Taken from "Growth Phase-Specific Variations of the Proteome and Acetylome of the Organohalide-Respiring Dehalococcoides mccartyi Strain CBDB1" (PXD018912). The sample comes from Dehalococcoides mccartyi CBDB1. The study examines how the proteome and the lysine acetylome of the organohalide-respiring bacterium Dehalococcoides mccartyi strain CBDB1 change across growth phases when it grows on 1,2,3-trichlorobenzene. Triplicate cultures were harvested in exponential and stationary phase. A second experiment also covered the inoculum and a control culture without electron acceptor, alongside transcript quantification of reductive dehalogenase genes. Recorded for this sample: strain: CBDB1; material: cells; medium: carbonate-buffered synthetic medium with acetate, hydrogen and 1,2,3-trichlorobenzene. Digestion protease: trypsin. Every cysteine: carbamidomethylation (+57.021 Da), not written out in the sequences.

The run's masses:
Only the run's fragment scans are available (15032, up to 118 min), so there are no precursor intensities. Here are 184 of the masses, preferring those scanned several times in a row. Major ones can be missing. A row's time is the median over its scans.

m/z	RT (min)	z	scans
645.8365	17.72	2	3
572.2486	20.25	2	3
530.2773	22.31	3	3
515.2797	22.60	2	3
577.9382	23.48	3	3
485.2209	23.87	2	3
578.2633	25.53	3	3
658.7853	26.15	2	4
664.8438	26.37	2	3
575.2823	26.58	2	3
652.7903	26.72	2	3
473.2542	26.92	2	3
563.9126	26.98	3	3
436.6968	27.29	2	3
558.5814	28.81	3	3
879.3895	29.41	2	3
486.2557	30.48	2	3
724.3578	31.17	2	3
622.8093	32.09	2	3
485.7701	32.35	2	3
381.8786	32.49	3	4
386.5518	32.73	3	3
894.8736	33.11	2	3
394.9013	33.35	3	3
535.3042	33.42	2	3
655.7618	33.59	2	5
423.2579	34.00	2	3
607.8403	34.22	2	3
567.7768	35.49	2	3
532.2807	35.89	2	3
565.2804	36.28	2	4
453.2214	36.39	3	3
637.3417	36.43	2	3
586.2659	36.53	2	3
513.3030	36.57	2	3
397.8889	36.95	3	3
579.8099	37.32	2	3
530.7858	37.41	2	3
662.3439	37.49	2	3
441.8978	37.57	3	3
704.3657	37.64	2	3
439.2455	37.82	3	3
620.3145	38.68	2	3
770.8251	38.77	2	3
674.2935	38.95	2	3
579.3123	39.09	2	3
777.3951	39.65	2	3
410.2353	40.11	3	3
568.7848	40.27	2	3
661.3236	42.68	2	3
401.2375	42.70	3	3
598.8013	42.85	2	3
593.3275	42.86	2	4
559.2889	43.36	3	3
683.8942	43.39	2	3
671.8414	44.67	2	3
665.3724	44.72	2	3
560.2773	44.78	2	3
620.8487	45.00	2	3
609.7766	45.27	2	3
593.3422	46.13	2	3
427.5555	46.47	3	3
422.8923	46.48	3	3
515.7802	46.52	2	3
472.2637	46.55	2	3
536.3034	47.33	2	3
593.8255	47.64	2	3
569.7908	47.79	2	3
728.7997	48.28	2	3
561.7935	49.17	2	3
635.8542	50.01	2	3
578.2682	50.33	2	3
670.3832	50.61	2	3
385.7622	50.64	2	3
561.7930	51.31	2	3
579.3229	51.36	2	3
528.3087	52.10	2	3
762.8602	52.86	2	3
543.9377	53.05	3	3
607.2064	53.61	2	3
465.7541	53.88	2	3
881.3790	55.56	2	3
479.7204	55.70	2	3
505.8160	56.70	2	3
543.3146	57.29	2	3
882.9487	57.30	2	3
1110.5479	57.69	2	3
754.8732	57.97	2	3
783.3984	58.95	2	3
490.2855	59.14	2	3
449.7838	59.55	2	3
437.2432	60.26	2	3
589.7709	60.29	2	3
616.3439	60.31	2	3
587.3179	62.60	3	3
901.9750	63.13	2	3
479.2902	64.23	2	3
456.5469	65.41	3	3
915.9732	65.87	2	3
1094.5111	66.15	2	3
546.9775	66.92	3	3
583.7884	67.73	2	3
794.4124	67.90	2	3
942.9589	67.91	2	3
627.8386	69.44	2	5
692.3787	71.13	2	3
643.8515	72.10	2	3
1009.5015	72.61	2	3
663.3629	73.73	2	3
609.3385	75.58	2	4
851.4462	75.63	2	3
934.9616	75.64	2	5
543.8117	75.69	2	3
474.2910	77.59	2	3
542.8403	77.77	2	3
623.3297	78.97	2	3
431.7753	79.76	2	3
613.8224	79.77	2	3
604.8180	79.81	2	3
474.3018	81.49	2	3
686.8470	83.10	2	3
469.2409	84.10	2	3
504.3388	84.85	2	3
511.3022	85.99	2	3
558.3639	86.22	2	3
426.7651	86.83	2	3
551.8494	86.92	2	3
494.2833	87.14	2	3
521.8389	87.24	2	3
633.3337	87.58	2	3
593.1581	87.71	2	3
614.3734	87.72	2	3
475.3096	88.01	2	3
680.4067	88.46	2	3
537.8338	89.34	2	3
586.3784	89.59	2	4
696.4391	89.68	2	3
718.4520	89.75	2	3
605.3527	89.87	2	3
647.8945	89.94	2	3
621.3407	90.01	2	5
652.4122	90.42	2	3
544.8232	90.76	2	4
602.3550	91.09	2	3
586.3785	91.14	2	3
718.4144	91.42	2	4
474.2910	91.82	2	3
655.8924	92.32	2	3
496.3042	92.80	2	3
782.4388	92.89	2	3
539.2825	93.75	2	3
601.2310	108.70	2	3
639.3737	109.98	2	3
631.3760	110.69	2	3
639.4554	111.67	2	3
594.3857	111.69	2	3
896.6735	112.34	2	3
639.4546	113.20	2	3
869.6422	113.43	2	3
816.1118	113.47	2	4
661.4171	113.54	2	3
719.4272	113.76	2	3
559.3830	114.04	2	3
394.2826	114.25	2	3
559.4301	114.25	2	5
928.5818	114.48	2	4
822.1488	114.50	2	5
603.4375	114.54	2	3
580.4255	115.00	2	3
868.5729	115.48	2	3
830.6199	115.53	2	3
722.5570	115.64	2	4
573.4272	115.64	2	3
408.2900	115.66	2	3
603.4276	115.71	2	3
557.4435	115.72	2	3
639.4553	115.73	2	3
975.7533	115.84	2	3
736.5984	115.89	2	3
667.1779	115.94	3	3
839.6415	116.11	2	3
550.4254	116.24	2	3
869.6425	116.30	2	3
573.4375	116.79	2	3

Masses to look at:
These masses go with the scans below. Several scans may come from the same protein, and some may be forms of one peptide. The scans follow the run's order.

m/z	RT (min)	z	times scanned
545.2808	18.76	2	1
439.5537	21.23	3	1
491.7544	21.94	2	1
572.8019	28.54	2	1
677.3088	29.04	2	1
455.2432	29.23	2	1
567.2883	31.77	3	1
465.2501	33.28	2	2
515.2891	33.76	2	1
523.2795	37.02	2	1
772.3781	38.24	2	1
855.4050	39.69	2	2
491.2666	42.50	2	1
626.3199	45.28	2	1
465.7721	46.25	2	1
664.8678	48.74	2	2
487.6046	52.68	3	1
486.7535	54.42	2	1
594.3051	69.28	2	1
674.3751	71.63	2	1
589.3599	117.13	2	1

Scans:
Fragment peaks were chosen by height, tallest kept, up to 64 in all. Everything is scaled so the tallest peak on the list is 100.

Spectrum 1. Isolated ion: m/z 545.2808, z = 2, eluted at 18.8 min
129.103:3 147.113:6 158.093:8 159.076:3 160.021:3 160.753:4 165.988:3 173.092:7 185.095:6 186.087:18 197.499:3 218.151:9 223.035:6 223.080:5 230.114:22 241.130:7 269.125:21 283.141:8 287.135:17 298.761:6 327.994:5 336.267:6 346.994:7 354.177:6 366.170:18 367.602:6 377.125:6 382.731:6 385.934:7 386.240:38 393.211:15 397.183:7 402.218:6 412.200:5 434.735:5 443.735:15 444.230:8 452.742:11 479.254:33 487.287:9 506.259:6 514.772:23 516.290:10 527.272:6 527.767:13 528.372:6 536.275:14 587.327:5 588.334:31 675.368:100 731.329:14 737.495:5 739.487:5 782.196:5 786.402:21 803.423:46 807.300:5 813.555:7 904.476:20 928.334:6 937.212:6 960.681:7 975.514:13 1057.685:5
Marked peaks: 147.113 y1, 675.368 y6, 803.423 y7, 402.218 y7^2, 173.092 b2, 230.114 b3, 287.135 b4, 129.103 y1-18, 786.402 y7-17, 393.211 y7-18^2, 269.125 b4-18, 397.183 b5-18, 536.275 precursor-18^2, 186.087 AGG internal
Best hit: TAGGQQEALSK, low

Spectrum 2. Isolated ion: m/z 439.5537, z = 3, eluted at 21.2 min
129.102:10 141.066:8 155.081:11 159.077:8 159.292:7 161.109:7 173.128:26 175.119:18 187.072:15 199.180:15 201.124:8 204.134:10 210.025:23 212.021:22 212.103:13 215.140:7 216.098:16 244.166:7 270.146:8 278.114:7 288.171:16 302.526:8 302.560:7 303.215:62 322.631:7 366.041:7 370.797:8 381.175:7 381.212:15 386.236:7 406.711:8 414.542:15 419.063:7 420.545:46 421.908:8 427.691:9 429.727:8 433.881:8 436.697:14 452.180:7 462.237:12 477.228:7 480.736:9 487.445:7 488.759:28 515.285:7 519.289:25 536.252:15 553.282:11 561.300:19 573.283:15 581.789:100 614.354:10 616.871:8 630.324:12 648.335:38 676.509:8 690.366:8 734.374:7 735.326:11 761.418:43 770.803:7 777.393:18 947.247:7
Marked peaks: 175.119 y1, 303.215 y2, 519.289 y4, 648.335 y5, 761.418 y6, 381.212 y6^2, 488.759 y8^2, 553.282 y9^2, 581.789 y10^2, 630.324 y11^2, 420.545 y11^3, 155.081 b2, 212.103 b3, 573.283 y10-17^2, 433.881 precursor-17^3, 159.077 GE-28 internal, 187.072 GE internal, 216.098 SQ internal
Best hit: GPGESQLETDKR, very high

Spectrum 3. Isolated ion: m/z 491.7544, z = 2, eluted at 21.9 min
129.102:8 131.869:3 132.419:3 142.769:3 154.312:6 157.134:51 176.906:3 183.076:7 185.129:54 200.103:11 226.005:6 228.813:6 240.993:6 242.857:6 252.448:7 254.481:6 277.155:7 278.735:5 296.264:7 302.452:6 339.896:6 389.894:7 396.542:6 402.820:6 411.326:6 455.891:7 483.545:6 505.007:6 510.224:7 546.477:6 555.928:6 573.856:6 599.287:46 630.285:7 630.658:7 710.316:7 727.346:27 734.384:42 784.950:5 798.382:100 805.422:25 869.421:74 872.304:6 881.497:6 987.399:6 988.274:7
Marked peaks: 599.287 y5, 727.346 y6, 798.382 y7, 869.421 y8, 185.129 b2, 129.102 y1-18, 710.316 y6-17, 734.384 y7-64, 805.422 y8-64, 157.134 a2, 200.103 AQ internal
Best hit: IAAQAM(+15.99)AYK, very high

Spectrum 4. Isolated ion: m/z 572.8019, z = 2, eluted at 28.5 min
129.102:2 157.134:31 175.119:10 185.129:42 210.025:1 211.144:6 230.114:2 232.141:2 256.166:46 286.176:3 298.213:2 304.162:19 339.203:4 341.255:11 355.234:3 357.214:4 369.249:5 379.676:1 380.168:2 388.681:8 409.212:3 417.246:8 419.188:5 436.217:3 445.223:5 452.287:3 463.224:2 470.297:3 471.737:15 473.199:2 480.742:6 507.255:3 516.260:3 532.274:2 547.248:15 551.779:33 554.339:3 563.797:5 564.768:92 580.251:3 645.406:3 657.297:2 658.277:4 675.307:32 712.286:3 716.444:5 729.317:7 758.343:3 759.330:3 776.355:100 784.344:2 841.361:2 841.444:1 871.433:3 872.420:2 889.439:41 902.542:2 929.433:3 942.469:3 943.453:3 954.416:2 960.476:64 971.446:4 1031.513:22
Marked peaks: 175.119 y1, 304.162 y2, 419.188 y3, 547.248 y4, 675.307 y5, 776.355 y6, 388.681 y6^2, 889.439 y7, 445.223 y7^2, 960.476 y8, 480.742 y8^2, 1031.513 y9, 516.260 y9^2, 185.129 b2, 256.166 b3, 369.249 b4, 470.297 b5, 841.444 b8, 657.297 y5-18, 658.277 y5-17, 758.343 y6-18, 759.330 y6-17, 379.676 y6-18^2, 380.168 y6-17^2, 871.433 y7-18, 872.420 y7-17, 436.217 y7-18^2, 942.469 y8-18, 943.453 y8-17, 471.737 y8-18^2, 507.255 y9-18^2, 452.287 b5-18, 157.134 a2, 341.255 a4, 563.797 precursor-18^2, 230.114 TQ internal, 286.176 ALT internal, 357.214 AALT internal, 473.199 TQQD internal
Best hit: LAALTQQDER, very high

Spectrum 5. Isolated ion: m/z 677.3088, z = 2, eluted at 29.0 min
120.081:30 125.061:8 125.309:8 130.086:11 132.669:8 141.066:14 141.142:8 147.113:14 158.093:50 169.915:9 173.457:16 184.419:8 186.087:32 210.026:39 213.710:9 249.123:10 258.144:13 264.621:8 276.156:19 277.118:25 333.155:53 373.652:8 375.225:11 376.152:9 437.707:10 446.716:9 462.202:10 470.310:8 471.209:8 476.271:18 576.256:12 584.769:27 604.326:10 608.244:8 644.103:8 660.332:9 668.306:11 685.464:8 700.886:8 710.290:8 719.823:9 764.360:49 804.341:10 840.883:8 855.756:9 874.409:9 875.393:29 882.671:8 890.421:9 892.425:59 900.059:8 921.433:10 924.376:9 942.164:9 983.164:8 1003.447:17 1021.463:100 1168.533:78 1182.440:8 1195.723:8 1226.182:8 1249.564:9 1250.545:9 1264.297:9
Marked peaks: 147.113 y1, 276.156 y2, 375.225 y3, 476.271 y4, 604.326 y5, 764.360 y6, 892.425 y7, 446.716 y7^2, 1021.463 y8, 1168.533 y9, 584.769 y9^2, 186.087 b2, 333.155 b3, 462.202 b4, 130.086 y1-17, 258.144 y2-18, 874.409 y7-18, 875.393 y7-17, 437.707 y7-18^2, 1003.447 y8-18, 576.256 y9-17^2, 158.093 a2, 668.306 precursor-18^2, 249.123 FE-28 internal, 277.118 FE internal, 120.081 immonium F
Best hit: NAFEQCQTVEK, very high

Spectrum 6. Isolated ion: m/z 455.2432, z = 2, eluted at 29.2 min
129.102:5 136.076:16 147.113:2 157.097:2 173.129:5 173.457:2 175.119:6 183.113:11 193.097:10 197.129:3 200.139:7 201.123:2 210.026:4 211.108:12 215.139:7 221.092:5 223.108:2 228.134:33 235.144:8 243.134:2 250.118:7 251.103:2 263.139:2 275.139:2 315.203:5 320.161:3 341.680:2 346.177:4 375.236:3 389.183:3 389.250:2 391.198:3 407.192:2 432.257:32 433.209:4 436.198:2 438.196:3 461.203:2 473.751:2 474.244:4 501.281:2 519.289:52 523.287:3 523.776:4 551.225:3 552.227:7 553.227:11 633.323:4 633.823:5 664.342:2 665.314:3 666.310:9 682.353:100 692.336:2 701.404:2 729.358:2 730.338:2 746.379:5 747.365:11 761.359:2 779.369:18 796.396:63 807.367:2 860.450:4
Marked peaks: 175.119 y1, 375.236 y3, 432.257 y4, 519.289 y5, 682.353 y6, 341.680 y6^2, 796.396 y7, 228.134 b2, 391.198 b3, 501.281 y5-18, 664.342 y6-18, 779.369 y7-17, 211.108 b2-17, 461.203 b4-17, 200.139 a2, 173.129 SI-28 internal, 183.113 SI-18 internal, 201.123 SI internal, 223.108 YS-28 internal, 251.103 YS internal, 136.076 immonium Y
Best hit: INYSGSIR, very high

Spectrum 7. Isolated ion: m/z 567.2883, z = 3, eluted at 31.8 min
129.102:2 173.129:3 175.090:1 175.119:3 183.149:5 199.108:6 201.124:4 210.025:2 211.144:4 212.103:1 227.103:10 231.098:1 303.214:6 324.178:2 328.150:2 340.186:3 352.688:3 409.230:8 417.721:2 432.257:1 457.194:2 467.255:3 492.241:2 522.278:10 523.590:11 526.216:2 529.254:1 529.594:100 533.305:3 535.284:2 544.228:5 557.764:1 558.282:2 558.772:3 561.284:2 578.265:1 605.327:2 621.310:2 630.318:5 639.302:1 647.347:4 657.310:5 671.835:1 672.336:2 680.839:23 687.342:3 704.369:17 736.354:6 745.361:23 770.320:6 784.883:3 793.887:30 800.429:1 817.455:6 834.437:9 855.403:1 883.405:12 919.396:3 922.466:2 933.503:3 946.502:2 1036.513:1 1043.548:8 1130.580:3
Marked peaks: 175.119 y1, 303.214 y2, 432.257 y3, 533.305 y4, 647.347 y5, 324.178 y5^2, 704.369 y6, 352.688 y6^2, 817.455 y7, 409.230 y7^2, 946.502 y8, 1043.548 y9, 522.278 y9^2, 1130.580 y10, 630.318 y11^2, 680.839 y12^2, 745.361 y13^2, 793.887 y14^2, 529.594 y14^3, 211.144 b2, 340.186 b3, 657.310 b6, 883.405 b8, 687.342 y6-17, 800.429 y7-17, 621.310 y11-18^2, 671.835 y12-18^2, 784.883 y14-18^2, 639.302 b6-18, 736.354 b7-18, 183.149 a2, 561.284 precursor-18^3, 199.108 PE-28 internal, 227.103 PE internal, 231.098 ET internal, 328.150 PET internal, 457.194 PETE internal, 544.228 PETES internal, 672.336 y12-18^2 iso1
Best hit: IPETESPELGNTEKR, very high
Likely interfering peptide: PNGM(+15.99)LIDTTR (2+, m/z 567.28): 212.103 b2, 492.241 y4, 605.327 y5, 922.466 y8, 1036.513 y9

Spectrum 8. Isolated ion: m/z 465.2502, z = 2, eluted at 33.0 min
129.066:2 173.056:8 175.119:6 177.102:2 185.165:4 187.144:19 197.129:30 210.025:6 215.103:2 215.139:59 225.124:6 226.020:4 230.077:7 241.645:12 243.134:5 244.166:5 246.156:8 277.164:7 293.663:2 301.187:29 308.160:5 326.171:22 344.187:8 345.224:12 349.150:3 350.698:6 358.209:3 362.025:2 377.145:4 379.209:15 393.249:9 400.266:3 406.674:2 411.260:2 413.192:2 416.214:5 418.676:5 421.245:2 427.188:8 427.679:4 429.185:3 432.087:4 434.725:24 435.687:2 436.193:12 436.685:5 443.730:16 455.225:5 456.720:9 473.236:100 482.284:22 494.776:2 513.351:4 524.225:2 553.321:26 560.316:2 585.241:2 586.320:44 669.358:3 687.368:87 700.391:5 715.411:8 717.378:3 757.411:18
Marked peaks: 244.166 y2, 301.187 y3, 416.214 y4, 473.236 y5, 586.320 y6, 293.663 y6^2, 687.368 y7, 243.134 b2, 455.225 y5-18, 669.358 y7-18, 225.124 b2-18, 326.171 b3-18, 215.139 a2, 173.056 GD internal, 230.077 GDG internal
Best hit: EITLGDGPK, very high

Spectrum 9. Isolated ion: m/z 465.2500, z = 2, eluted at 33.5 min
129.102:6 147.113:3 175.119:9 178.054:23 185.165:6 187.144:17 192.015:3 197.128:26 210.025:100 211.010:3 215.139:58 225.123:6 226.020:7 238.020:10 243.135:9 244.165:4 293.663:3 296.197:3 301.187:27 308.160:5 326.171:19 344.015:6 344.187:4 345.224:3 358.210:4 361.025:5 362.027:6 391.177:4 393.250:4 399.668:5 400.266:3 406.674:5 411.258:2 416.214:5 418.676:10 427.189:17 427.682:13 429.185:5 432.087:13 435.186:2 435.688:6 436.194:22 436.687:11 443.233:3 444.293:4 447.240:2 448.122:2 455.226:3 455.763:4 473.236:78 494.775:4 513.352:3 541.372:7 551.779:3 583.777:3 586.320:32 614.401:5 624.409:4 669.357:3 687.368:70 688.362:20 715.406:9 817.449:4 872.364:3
The same precursor as scan 8. Recurring here: that scan's b2, y2, y3, y4, y5, y6, y6^2 and y7.
Marked peaks: 147.113 y1, 244.165 y2, 301.187 y3, 416.214 y4, 473.236 y5, 586.320 y6, 293.663 y6^2, 687.368 y7, 243.135 b2, 129.102 y1-18, 455.226 y5-18, 669.357 y7-18, 225.123 b2-18, 326.171 b3-18, 215.139 a2
Best hit: EITLGDGPK, very high

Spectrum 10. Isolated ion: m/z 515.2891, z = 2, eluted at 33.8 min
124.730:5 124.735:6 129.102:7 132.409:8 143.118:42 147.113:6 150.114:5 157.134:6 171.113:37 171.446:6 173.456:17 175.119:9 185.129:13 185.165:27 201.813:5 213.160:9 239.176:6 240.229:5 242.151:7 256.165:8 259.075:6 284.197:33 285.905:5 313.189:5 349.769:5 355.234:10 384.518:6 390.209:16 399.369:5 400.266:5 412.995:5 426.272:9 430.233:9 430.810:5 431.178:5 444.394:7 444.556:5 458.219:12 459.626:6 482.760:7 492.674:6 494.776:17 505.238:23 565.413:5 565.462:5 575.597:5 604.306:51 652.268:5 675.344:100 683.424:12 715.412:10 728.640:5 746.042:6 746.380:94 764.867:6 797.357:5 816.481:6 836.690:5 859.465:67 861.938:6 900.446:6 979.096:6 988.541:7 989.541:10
Marked peaks: 175.119 y1, 390.209 y3, 505.238 y4, 604.306 y5, 675.344 y6, 746.380 y7, 859.465 y8, 430.233 y8^2, 171.113 b2, 284.197 b3, 355.234 b4, 426.272 b5, 143.118 a2, 157.134 LA-28 internal, 185.129 LA internal, 185.165 VL-28 internal, 213.160 VL internal, 242.151 AAV internal, 256.165 LAA internal
Best hit: AVLAAVDTNR, very high

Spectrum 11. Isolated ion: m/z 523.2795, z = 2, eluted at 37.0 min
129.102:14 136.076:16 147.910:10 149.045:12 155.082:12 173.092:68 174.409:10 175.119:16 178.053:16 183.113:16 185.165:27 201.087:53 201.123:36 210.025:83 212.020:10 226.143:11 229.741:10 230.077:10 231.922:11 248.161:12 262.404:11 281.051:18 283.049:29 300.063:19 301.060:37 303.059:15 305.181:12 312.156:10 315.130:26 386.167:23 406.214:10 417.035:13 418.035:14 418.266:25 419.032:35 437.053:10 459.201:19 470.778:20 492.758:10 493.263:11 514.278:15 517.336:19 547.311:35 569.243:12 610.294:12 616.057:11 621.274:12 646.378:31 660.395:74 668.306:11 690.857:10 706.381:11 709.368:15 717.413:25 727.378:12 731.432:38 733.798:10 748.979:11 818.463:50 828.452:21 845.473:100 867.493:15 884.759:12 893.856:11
Marked peaks: 248.161 y2, 418.266 y4, 547.311 y5, 660.395 y6, 731.432 y7, 845.473 y8, 201.087 b2, 315.130 b3, 386.167 b4, 129.102 y1-18, 828.452 y8-17, 173.092 a2, 514.278 precursor-18^2
Best hit: AENALEAVTK, very high

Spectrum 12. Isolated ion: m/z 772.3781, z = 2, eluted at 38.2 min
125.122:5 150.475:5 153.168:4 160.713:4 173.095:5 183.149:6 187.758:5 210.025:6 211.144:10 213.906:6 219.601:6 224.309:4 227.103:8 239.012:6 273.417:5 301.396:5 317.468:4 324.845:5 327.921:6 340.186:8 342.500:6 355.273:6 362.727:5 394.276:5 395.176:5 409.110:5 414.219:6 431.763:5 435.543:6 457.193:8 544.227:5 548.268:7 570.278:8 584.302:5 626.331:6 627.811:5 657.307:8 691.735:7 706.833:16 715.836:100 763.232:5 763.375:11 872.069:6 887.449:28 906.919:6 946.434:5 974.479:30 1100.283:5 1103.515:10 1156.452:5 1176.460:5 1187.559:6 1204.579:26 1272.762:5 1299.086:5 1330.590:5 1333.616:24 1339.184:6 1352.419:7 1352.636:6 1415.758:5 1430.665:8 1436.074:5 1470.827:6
Relative to scan 7, the neutral mass is about 156.10 Da lighter. Shared peaks include scan 7's b2, b3 and b6. Shifted by that mass, divided by the ion's charge: that scan's y6 to 548.268 (y5 here), y9 to 887.449 (y8 here), y10 to 974.479 (y9 here), y14^2 to 715.836 (y13^2 here).
Marked peaks: 548.268 y5, 887.449 y8, 974.479 y9, 1103.515 y10, 1204.579 y11, 1333.616 y12, 1430.665 y13, 715.836 y13^2, 211.144 b2, 340.186 b3, 570.278 b5, 657.307 b6, 706.833 y13-18^2, 183.149 a2, 763.375 precursor-18^2, 227.103 PE internal, 457.193 PETE internal, 544.227 PETES internal
Best hit: IPETESPELGNTEK, very high

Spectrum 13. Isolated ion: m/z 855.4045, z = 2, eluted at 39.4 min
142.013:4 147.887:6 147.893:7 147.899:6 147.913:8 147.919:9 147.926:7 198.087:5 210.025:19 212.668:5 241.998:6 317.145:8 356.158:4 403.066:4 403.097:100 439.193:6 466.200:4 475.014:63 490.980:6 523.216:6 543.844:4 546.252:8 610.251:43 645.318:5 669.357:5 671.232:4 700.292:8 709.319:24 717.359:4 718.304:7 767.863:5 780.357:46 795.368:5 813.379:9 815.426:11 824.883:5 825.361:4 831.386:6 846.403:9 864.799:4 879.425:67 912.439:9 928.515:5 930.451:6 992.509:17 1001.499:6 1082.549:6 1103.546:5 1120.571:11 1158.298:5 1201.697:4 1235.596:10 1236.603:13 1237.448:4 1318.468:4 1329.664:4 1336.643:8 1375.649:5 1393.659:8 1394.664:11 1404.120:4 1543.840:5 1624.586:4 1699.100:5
Marked peaks: 466.200 y4, 523.216 y5, 610.251 y6, 709.319 y7, 780.357 y8, 879.425 y9, 992.509 y10, 1120.571 y11, 1235.596 y12, 1336.643 y13, 1393.659 y14, 317.145 b4, 718.304 b8, 831.386 b9, 930.451 b10, 1001.499 b11, 546.252 y6-64, 645.318 y7-64, 815.426 y9-64, 928.515 y10-64, 1103.546 y11-17, 1329.664 y14-64, 1375.649 y14-18, 767.863 y16-17^2, 198.087 b3-18, 356.158 b5-18, 700.292 b8-18, 813.379 b9-18, 912.439 b10-18, 1082.549 b12-18, 846.403 precursor-18^2, 1236.603 y12 iso1, 1394.664 y14 iso1
Best hit: ASGTGTDQIVAVSGM(+15.99)GDK, very high

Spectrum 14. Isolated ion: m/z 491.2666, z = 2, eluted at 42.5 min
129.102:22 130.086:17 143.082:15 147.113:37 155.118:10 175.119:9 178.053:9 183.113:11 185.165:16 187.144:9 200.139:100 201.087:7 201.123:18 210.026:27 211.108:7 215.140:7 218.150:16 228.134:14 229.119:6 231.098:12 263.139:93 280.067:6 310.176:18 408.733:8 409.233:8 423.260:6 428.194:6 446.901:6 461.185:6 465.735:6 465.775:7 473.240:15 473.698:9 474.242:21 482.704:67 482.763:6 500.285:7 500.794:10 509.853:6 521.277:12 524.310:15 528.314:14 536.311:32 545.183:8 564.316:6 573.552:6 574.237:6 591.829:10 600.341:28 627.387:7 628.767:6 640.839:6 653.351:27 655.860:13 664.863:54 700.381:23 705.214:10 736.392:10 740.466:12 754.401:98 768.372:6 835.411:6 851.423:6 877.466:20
Marked peaks: 147.113 y1, 310.176 y2, 423.260 y3, 524.310 y4, 653.351 y5, 754.401 y6, 228.134 b2, 129.102 y1-18, 130.086 y1-17, 736.392 y6-18, 211.108 b2-17, 200.139 a2
Best hit: NLTETLYK, very high

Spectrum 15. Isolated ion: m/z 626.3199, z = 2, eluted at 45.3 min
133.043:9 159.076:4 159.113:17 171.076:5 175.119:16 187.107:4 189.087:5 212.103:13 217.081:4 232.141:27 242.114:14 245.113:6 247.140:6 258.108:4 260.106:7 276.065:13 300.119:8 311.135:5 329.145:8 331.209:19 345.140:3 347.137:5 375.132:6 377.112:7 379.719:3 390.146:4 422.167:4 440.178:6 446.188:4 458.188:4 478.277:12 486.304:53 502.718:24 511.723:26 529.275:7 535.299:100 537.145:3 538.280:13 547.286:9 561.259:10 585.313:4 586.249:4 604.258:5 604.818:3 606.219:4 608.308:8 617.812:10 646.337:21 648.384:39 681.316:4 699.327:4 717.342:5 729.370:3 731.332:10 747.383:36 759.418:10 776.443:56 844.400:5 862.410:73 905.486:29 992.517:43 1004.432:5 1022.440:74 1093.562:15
Marked peaks: 175.119 y1, 232.141 y2, 331.209 y3, 478.277 y4, 535.299 y5, 648.384 y6, 776.443 y7, 905.486 y8, 992.517 y9, 1093.562 y10, 547.286 y10^2, 159.076 b2, 604.258 b6, 717.342 b7, 759.418 y7-17, 538.280 y10-18^2, 242.114 b3-18, 329.145 b4-18, 458.188 b5-18, 586.249 b6-18, 699.327 b7-18, 617.812 precursor-17^2, 171.076 ST-18 internal, 189.087 ST internal, 217.081 SE internal, 258.108 EQ internal, 345.140 SEQ internal, 446.188 TSEQ internal
Best hit: ASTSEQLGFVGR, very high

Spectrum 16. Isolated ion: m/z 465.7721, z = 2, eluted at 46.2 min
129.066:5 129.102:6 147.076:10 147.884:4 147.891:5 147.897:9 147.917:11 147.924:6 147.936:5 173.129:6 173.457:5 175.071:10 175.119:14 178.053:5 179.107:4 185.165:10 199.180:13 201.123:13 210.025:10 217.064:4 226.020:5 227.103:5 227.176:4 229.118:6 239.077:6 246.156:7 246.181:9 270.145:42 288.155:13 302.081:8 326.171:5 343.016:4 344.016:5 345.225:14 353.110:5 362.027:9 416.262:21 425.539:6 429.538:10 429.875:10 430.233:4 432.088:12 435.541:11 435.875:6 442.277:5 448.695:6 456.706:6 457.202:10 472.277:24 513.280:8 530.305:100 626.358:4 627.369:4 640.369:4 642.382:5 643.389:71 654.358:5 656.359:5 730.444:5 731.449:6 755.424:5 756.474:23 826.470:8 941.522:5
Marked peaks: 175.119 y1, 246.156 y2, 345.225 y3, 416.262 y4, 530.305 y5, 643.389 y6, 756.474 y7, 175.071 b2, 288.155 b3, 513.280 y5-17, 626.358 y6-17, 270.145 b3-18, 147.076 a2, 173.129 SL-28 internal, 199.180 LL-28 internal, 201.123 SL internal, 227.176 LL internal
Best hit: SSLLNAVAR, very high

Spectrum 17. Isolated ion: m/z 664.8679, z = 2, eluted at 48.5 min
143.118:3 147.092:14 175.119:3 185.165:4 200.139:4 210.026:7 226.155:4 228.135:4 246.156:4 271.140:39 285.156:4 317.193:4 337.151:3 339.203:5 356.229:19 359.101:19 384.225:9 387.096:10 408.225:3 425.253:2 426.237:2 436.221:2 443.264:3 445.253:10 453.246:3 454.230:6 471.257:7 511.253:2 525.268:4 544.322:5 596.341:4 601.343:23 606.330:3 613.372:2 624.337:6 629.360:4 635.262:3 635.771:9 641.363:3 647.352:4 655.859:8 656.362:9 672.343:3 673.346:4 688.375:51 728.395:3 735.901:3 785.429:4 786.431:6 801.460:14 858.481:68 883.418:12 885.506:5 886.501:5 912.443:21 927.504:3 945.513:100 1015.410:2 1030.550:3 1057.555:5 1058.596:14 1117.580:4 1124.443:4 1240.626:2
Marked peaks: 175.119 y1, 246.156 y2, 317.193 y3, 445.253 y4, 544.322 y5, 601.343 y6, 688.375 y7, 801.460 y8, 858.481 y9, 945.513 y10, 1058.596 y11, 271.140 b3, 384.225 b4, 471.257 b5, 641.363 b7, 728.395 b8, 927.504 y10-18, 606.330 y13-18^2, 453.246 b5-18, 454.230 b5-17, 511.253 b6-17, 624.337 b7-17, 356.229 a4, 443.264 a5, 613.372 a7, 655.859 precursor-18^2, 656.362 precursor-17^2, 200.139 NL-28 internal, 228.135 NL internal, 285.156 GNL internal
Best hit: VGNLSGLSGVQAAR, very high

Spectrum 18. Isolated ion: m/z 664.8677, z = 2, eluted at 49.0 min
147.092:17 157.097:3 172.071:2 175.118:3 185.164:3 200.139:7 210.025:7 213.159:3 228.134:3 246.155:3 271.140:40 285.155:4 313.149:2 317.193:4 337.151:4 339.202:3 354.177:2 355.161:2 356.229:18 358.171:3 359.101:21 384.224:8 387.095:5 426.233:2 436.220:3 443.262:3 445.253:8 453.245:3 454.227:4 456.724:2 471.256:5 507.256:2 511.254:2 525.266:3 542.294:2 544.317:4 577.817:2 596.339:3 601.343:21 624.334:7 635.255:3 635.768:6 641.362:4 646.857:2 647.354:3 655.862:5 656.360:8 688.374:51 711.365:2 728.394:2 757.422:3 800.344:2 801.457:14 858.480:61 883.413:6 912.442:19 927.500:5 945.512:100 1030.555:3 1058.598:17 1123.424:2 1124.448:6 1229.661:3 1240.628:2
The same precursor as scan 17. Shared peaks include scan 17's y4, y5, y6, y7, y8, y9, y10 and y11.
Marked peaks: 175.118 y1, 246.155 y2, 317.193 y3, 445.253 y4, 544.317 y5, 601.343 y6, 688.374 y7, 801.457 y8, 858.480 y9, 945.512 y10, 1058.598 y11, 1229.661 y13, 157.097 b2, 271.140 b3, 384.224 b4, 471.256 b5, 641.362 b7, 728.394 b8, 927.500 y10-18, 577.817 y12-18^2, 453.245 b5-18, 454.227 b5-17, 511.254 b6-17, 624.334 b7-17, 711.365 b8-17, 356.229 a4, 443.262 a5, 655.862 precursor-18^2, 656.360 precursor-17^2, 172.071 GN internal, 200.139 NL-28 internal, 228.134 NL internal, 285.155 GNL internal
Best hit: VGNLSGLSGVQAAR, very high

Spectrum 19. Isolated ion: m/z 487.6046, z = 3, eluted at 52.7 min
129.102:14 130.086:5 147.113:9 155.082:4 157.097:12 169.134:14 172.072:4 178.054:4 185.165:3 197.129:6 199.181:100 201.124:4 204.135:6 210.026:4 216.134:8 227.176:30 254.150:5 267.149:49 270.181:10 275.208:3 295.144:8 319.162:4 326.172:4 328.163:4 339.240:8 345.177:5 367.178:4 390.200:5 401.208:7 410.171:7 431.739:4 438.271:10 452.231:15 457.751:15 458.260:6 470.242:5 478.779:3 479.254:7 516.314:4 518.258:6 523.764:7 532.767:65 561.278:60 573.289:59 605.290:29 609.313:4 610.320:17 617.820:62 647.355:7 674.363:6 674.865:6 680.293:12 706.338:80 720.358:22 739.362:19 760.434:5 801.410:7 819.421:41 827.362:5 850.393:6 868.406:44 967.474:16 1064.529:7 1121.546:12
Marked peaks: 147.113 y1, 275.208 y2, 438.271 y3, 610.320 y5, 739.362 y6, 868.406 y7, 967.474 y8, 1064.529 y9, 532.767 y9^2, 1121.546 y10, 561.278 y10^2, 617.820 y11^2, 674.363 y12^2, 227.176 b2, 129.102 y1-18, 130.086 y1-17, 850.393 y7-18, 523.764 y9-18^2, 199.181 a2, 155.082 GP internal, 169.134 PV-28 internal, 197.129 PV internal, 254.150 GPV internal, 326.172 PVE internal, 674.865 y12^2 iso1
Best hit: LILGPVEEGDYKK, very high

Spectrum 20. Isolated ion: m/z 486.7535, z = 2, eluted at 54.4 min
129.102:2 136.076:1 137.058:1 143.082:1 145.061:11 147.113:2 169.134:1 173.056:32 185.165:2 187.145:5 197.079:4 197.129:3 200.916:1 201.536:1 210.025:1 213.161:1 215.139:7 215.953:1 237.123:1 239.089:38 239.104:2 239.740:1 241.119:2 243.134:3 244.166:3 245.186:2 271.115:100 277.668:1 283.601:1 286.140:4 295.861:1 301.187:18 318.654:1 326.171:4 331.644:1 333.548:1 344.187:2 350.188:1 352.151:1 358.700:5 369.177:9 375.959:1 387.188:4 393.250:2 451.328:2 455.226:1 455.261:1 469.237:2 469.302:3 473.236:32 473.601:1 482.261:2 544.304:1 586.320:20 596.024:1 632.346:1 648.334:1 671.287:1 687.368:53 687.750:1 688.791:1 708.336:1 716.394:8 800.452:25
Against scan 8, the neutral mass is about 43.01 Da heavier. Shared peaks include that scan's y2, y3, y5, y6 and y7. Moved by the same mass: that scan's b2 to 286.140.
Marked peaks: 147.113 y1, 244.166 y2, 301.187 y3, 473.236 y5, 237.123 y5^2, 586.320 y6, 687.368 y7, 344.187 y7^2, 800.452 y8, 173.056 b1, 286.140 b2, 387.188 b3, 129.102 y1-18, 455.226 y5-18, 369.177 b3-18, 482.261 b4-18, 145.061 a1, 187.145 IT-28 internal, 197.129 IT-18 internal, 215.139 IT internal
Best hit: (+43.01)-EITLGDGPK, high

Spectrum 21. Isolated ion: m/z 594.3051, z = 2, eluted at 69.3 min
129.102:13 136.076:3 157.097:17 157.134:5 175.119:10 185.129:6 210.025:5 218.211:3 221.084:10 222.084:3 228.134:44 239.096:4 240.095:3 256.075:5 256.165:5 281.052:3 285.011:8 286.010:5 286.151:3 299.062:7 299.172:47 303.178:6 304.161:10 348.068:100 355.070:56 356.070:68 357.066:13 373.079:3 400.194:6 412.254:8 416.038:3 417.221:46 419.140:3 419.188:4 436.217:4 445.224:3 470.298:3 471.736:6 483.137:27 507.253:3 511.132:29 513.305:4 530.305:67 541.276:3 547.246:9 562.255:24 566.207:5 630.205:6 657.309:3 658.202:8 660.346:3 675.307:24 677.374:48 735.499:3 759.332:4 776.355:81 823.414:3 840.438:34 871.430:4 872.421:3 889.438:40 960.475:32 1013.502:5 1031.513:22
Relative to scan 4, this peptide measures about 43.01 Da heavier. Shared peaks include that scan's y3, y4, y5, y6, y7, y7^2, y8 and y9. Moved by the same mass: that scan's b2 to 228.134, b3 to 299.172, b4 to 412.254, b5 to 513.305.
Marked peaks: 175.119 y1, 304.161 y2, 419.188 y3, 547.246 y4, 675.307 y5, 776.355 y6, 889.438 y7, 445.224 y7^2, 960.475 y8, 1031.513 y9, 157.097 b1, 228.134 b2, 299.172 b3, 412.254 b4, 513.305 b5, 286.151 y2-18, 759.332 y6-17, 871.430 y7-18, 436.217 y7-18^2, 471.736 y8-18^2, 507.253 y9-18^2, 129.102 a1, 256.165 AAL internal
Best hit: (+43.01)-LAALTQQDER, high

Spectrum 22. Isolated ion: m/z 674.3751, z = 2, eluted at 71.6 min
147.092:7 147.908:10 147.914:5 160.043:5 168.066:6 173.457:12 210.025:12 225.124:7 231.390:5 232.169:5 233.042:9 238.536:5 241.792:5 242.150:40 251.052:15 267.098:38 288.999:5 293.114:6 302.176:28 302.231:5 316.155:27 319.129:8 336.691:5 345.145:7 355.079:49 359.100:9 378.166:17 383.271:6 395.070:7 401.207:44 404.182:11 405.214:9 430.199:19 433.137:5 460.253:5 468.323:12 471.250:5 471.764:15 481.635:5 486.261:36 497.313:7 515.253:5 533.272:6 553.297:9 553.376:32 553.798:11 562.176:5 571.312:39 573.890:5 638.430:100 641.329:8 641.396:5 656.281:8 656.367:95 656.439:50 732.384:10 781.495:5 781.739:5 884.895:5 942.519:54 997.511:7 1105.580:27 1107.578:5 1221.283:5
Marked peaks: no ion series assigned
Best hit: none found

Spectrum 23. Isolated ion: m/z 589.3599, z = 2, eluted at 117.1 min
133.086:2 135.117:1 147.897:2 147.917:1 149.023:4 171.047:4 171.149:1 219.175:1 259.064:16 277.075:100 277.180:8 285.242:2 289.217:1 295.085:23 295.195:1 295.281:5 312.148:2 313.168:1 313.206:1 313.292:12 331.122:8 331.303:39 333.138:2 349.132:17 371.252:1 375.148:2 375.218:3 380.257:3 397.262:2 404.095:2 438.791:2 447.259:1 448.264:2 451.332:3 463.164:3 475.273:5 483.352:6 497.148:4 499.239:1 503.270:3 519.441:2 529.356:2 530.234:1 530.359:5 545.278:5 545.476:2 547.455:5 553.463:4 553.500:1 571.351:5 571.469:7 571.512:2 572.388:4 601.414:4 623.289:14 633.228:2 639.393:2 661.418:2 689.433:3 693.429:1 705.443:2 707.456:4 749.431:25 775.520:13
Marked peaks: no ion series assigned
Best hit: not identified

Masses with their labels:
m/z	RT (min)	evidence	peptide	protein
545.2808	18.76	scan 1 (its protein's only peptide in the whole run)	TAGGQQEALSK (only a guess)	AAA family ATPase (A0AB38Z9B2), if the peptide is right (rests on one peptide)
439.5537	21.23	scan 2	GPGESQLETDKR	hflX
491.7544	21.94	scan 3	IAAQAM(+15.99)AYK	acsD
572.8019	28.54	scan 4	LAALTQQDER	acsD
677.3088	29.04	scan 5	NAFEQCQTVEK	hflX
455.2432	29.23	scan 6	INYSGSIR	acsD
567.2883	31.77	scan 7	IPETESPELGNTEKR	acsD
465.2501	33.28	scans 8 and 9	EITLGDGPK	acsD
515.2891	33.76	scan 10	AVLAAVDTNR	hflX
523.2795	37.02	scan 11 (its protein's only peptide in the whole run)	AENALEAVTK	cbdbA574 (rests on one peptide)
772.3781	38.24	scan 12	IPETESPELGNTEK	acsD
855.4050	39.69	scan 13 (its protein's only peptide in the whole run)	ASGTGTDQIVAVSGM(+15.99)GDK	Cobalamin biosynthesis protein CbiZ (A0A1S6SGL4) (rests on one peptide)
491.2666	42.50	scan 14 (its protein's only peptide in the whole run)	NLTETLYK	LamG-like jellyroll fold domain-containing protein (A0A916KMU9) (rests on one peptide)
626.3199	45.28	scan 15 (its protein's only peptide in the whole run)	ASTSEQLGFVGR	ispF (rests on one peptide)
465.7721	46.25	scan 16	SSLLNAVAR	hflX
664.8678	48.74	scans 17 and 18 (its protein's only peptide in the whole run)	VGNLSGLSGVQAAR	Zinc metallopeptidase (A0A916KNF9) (rests on one peptide)
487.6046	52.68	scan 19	LILGPVEEGDYKK	acsD
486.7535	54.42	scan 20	(+43.01)-EITLGDGPK	acsD
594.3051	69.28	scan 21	(+43.01)-LAALTQQDER	acsD
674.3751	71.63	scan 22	unlabelled	-
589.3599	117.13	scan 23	unlabelled	-

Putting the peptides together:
- Scans 2, 5, 10 and 16: 4 peptides of GTPase HflX (hflX, A0A328EQH5). These scans cover residues 20-29, 166-177, 223-231 and 302-312 of its 403 residues.
- Scans 3, 4, 6, 7, 8, 9, 12, 19, 20 and 21: 7 peptides of Carbon monoxide dehydrogenase/acetyl-CoA synthase small subunit (acsD, A0A916KM58). These scans cover residues 8-24, 153-174, 230-239 and 260-274 of its 313 residues.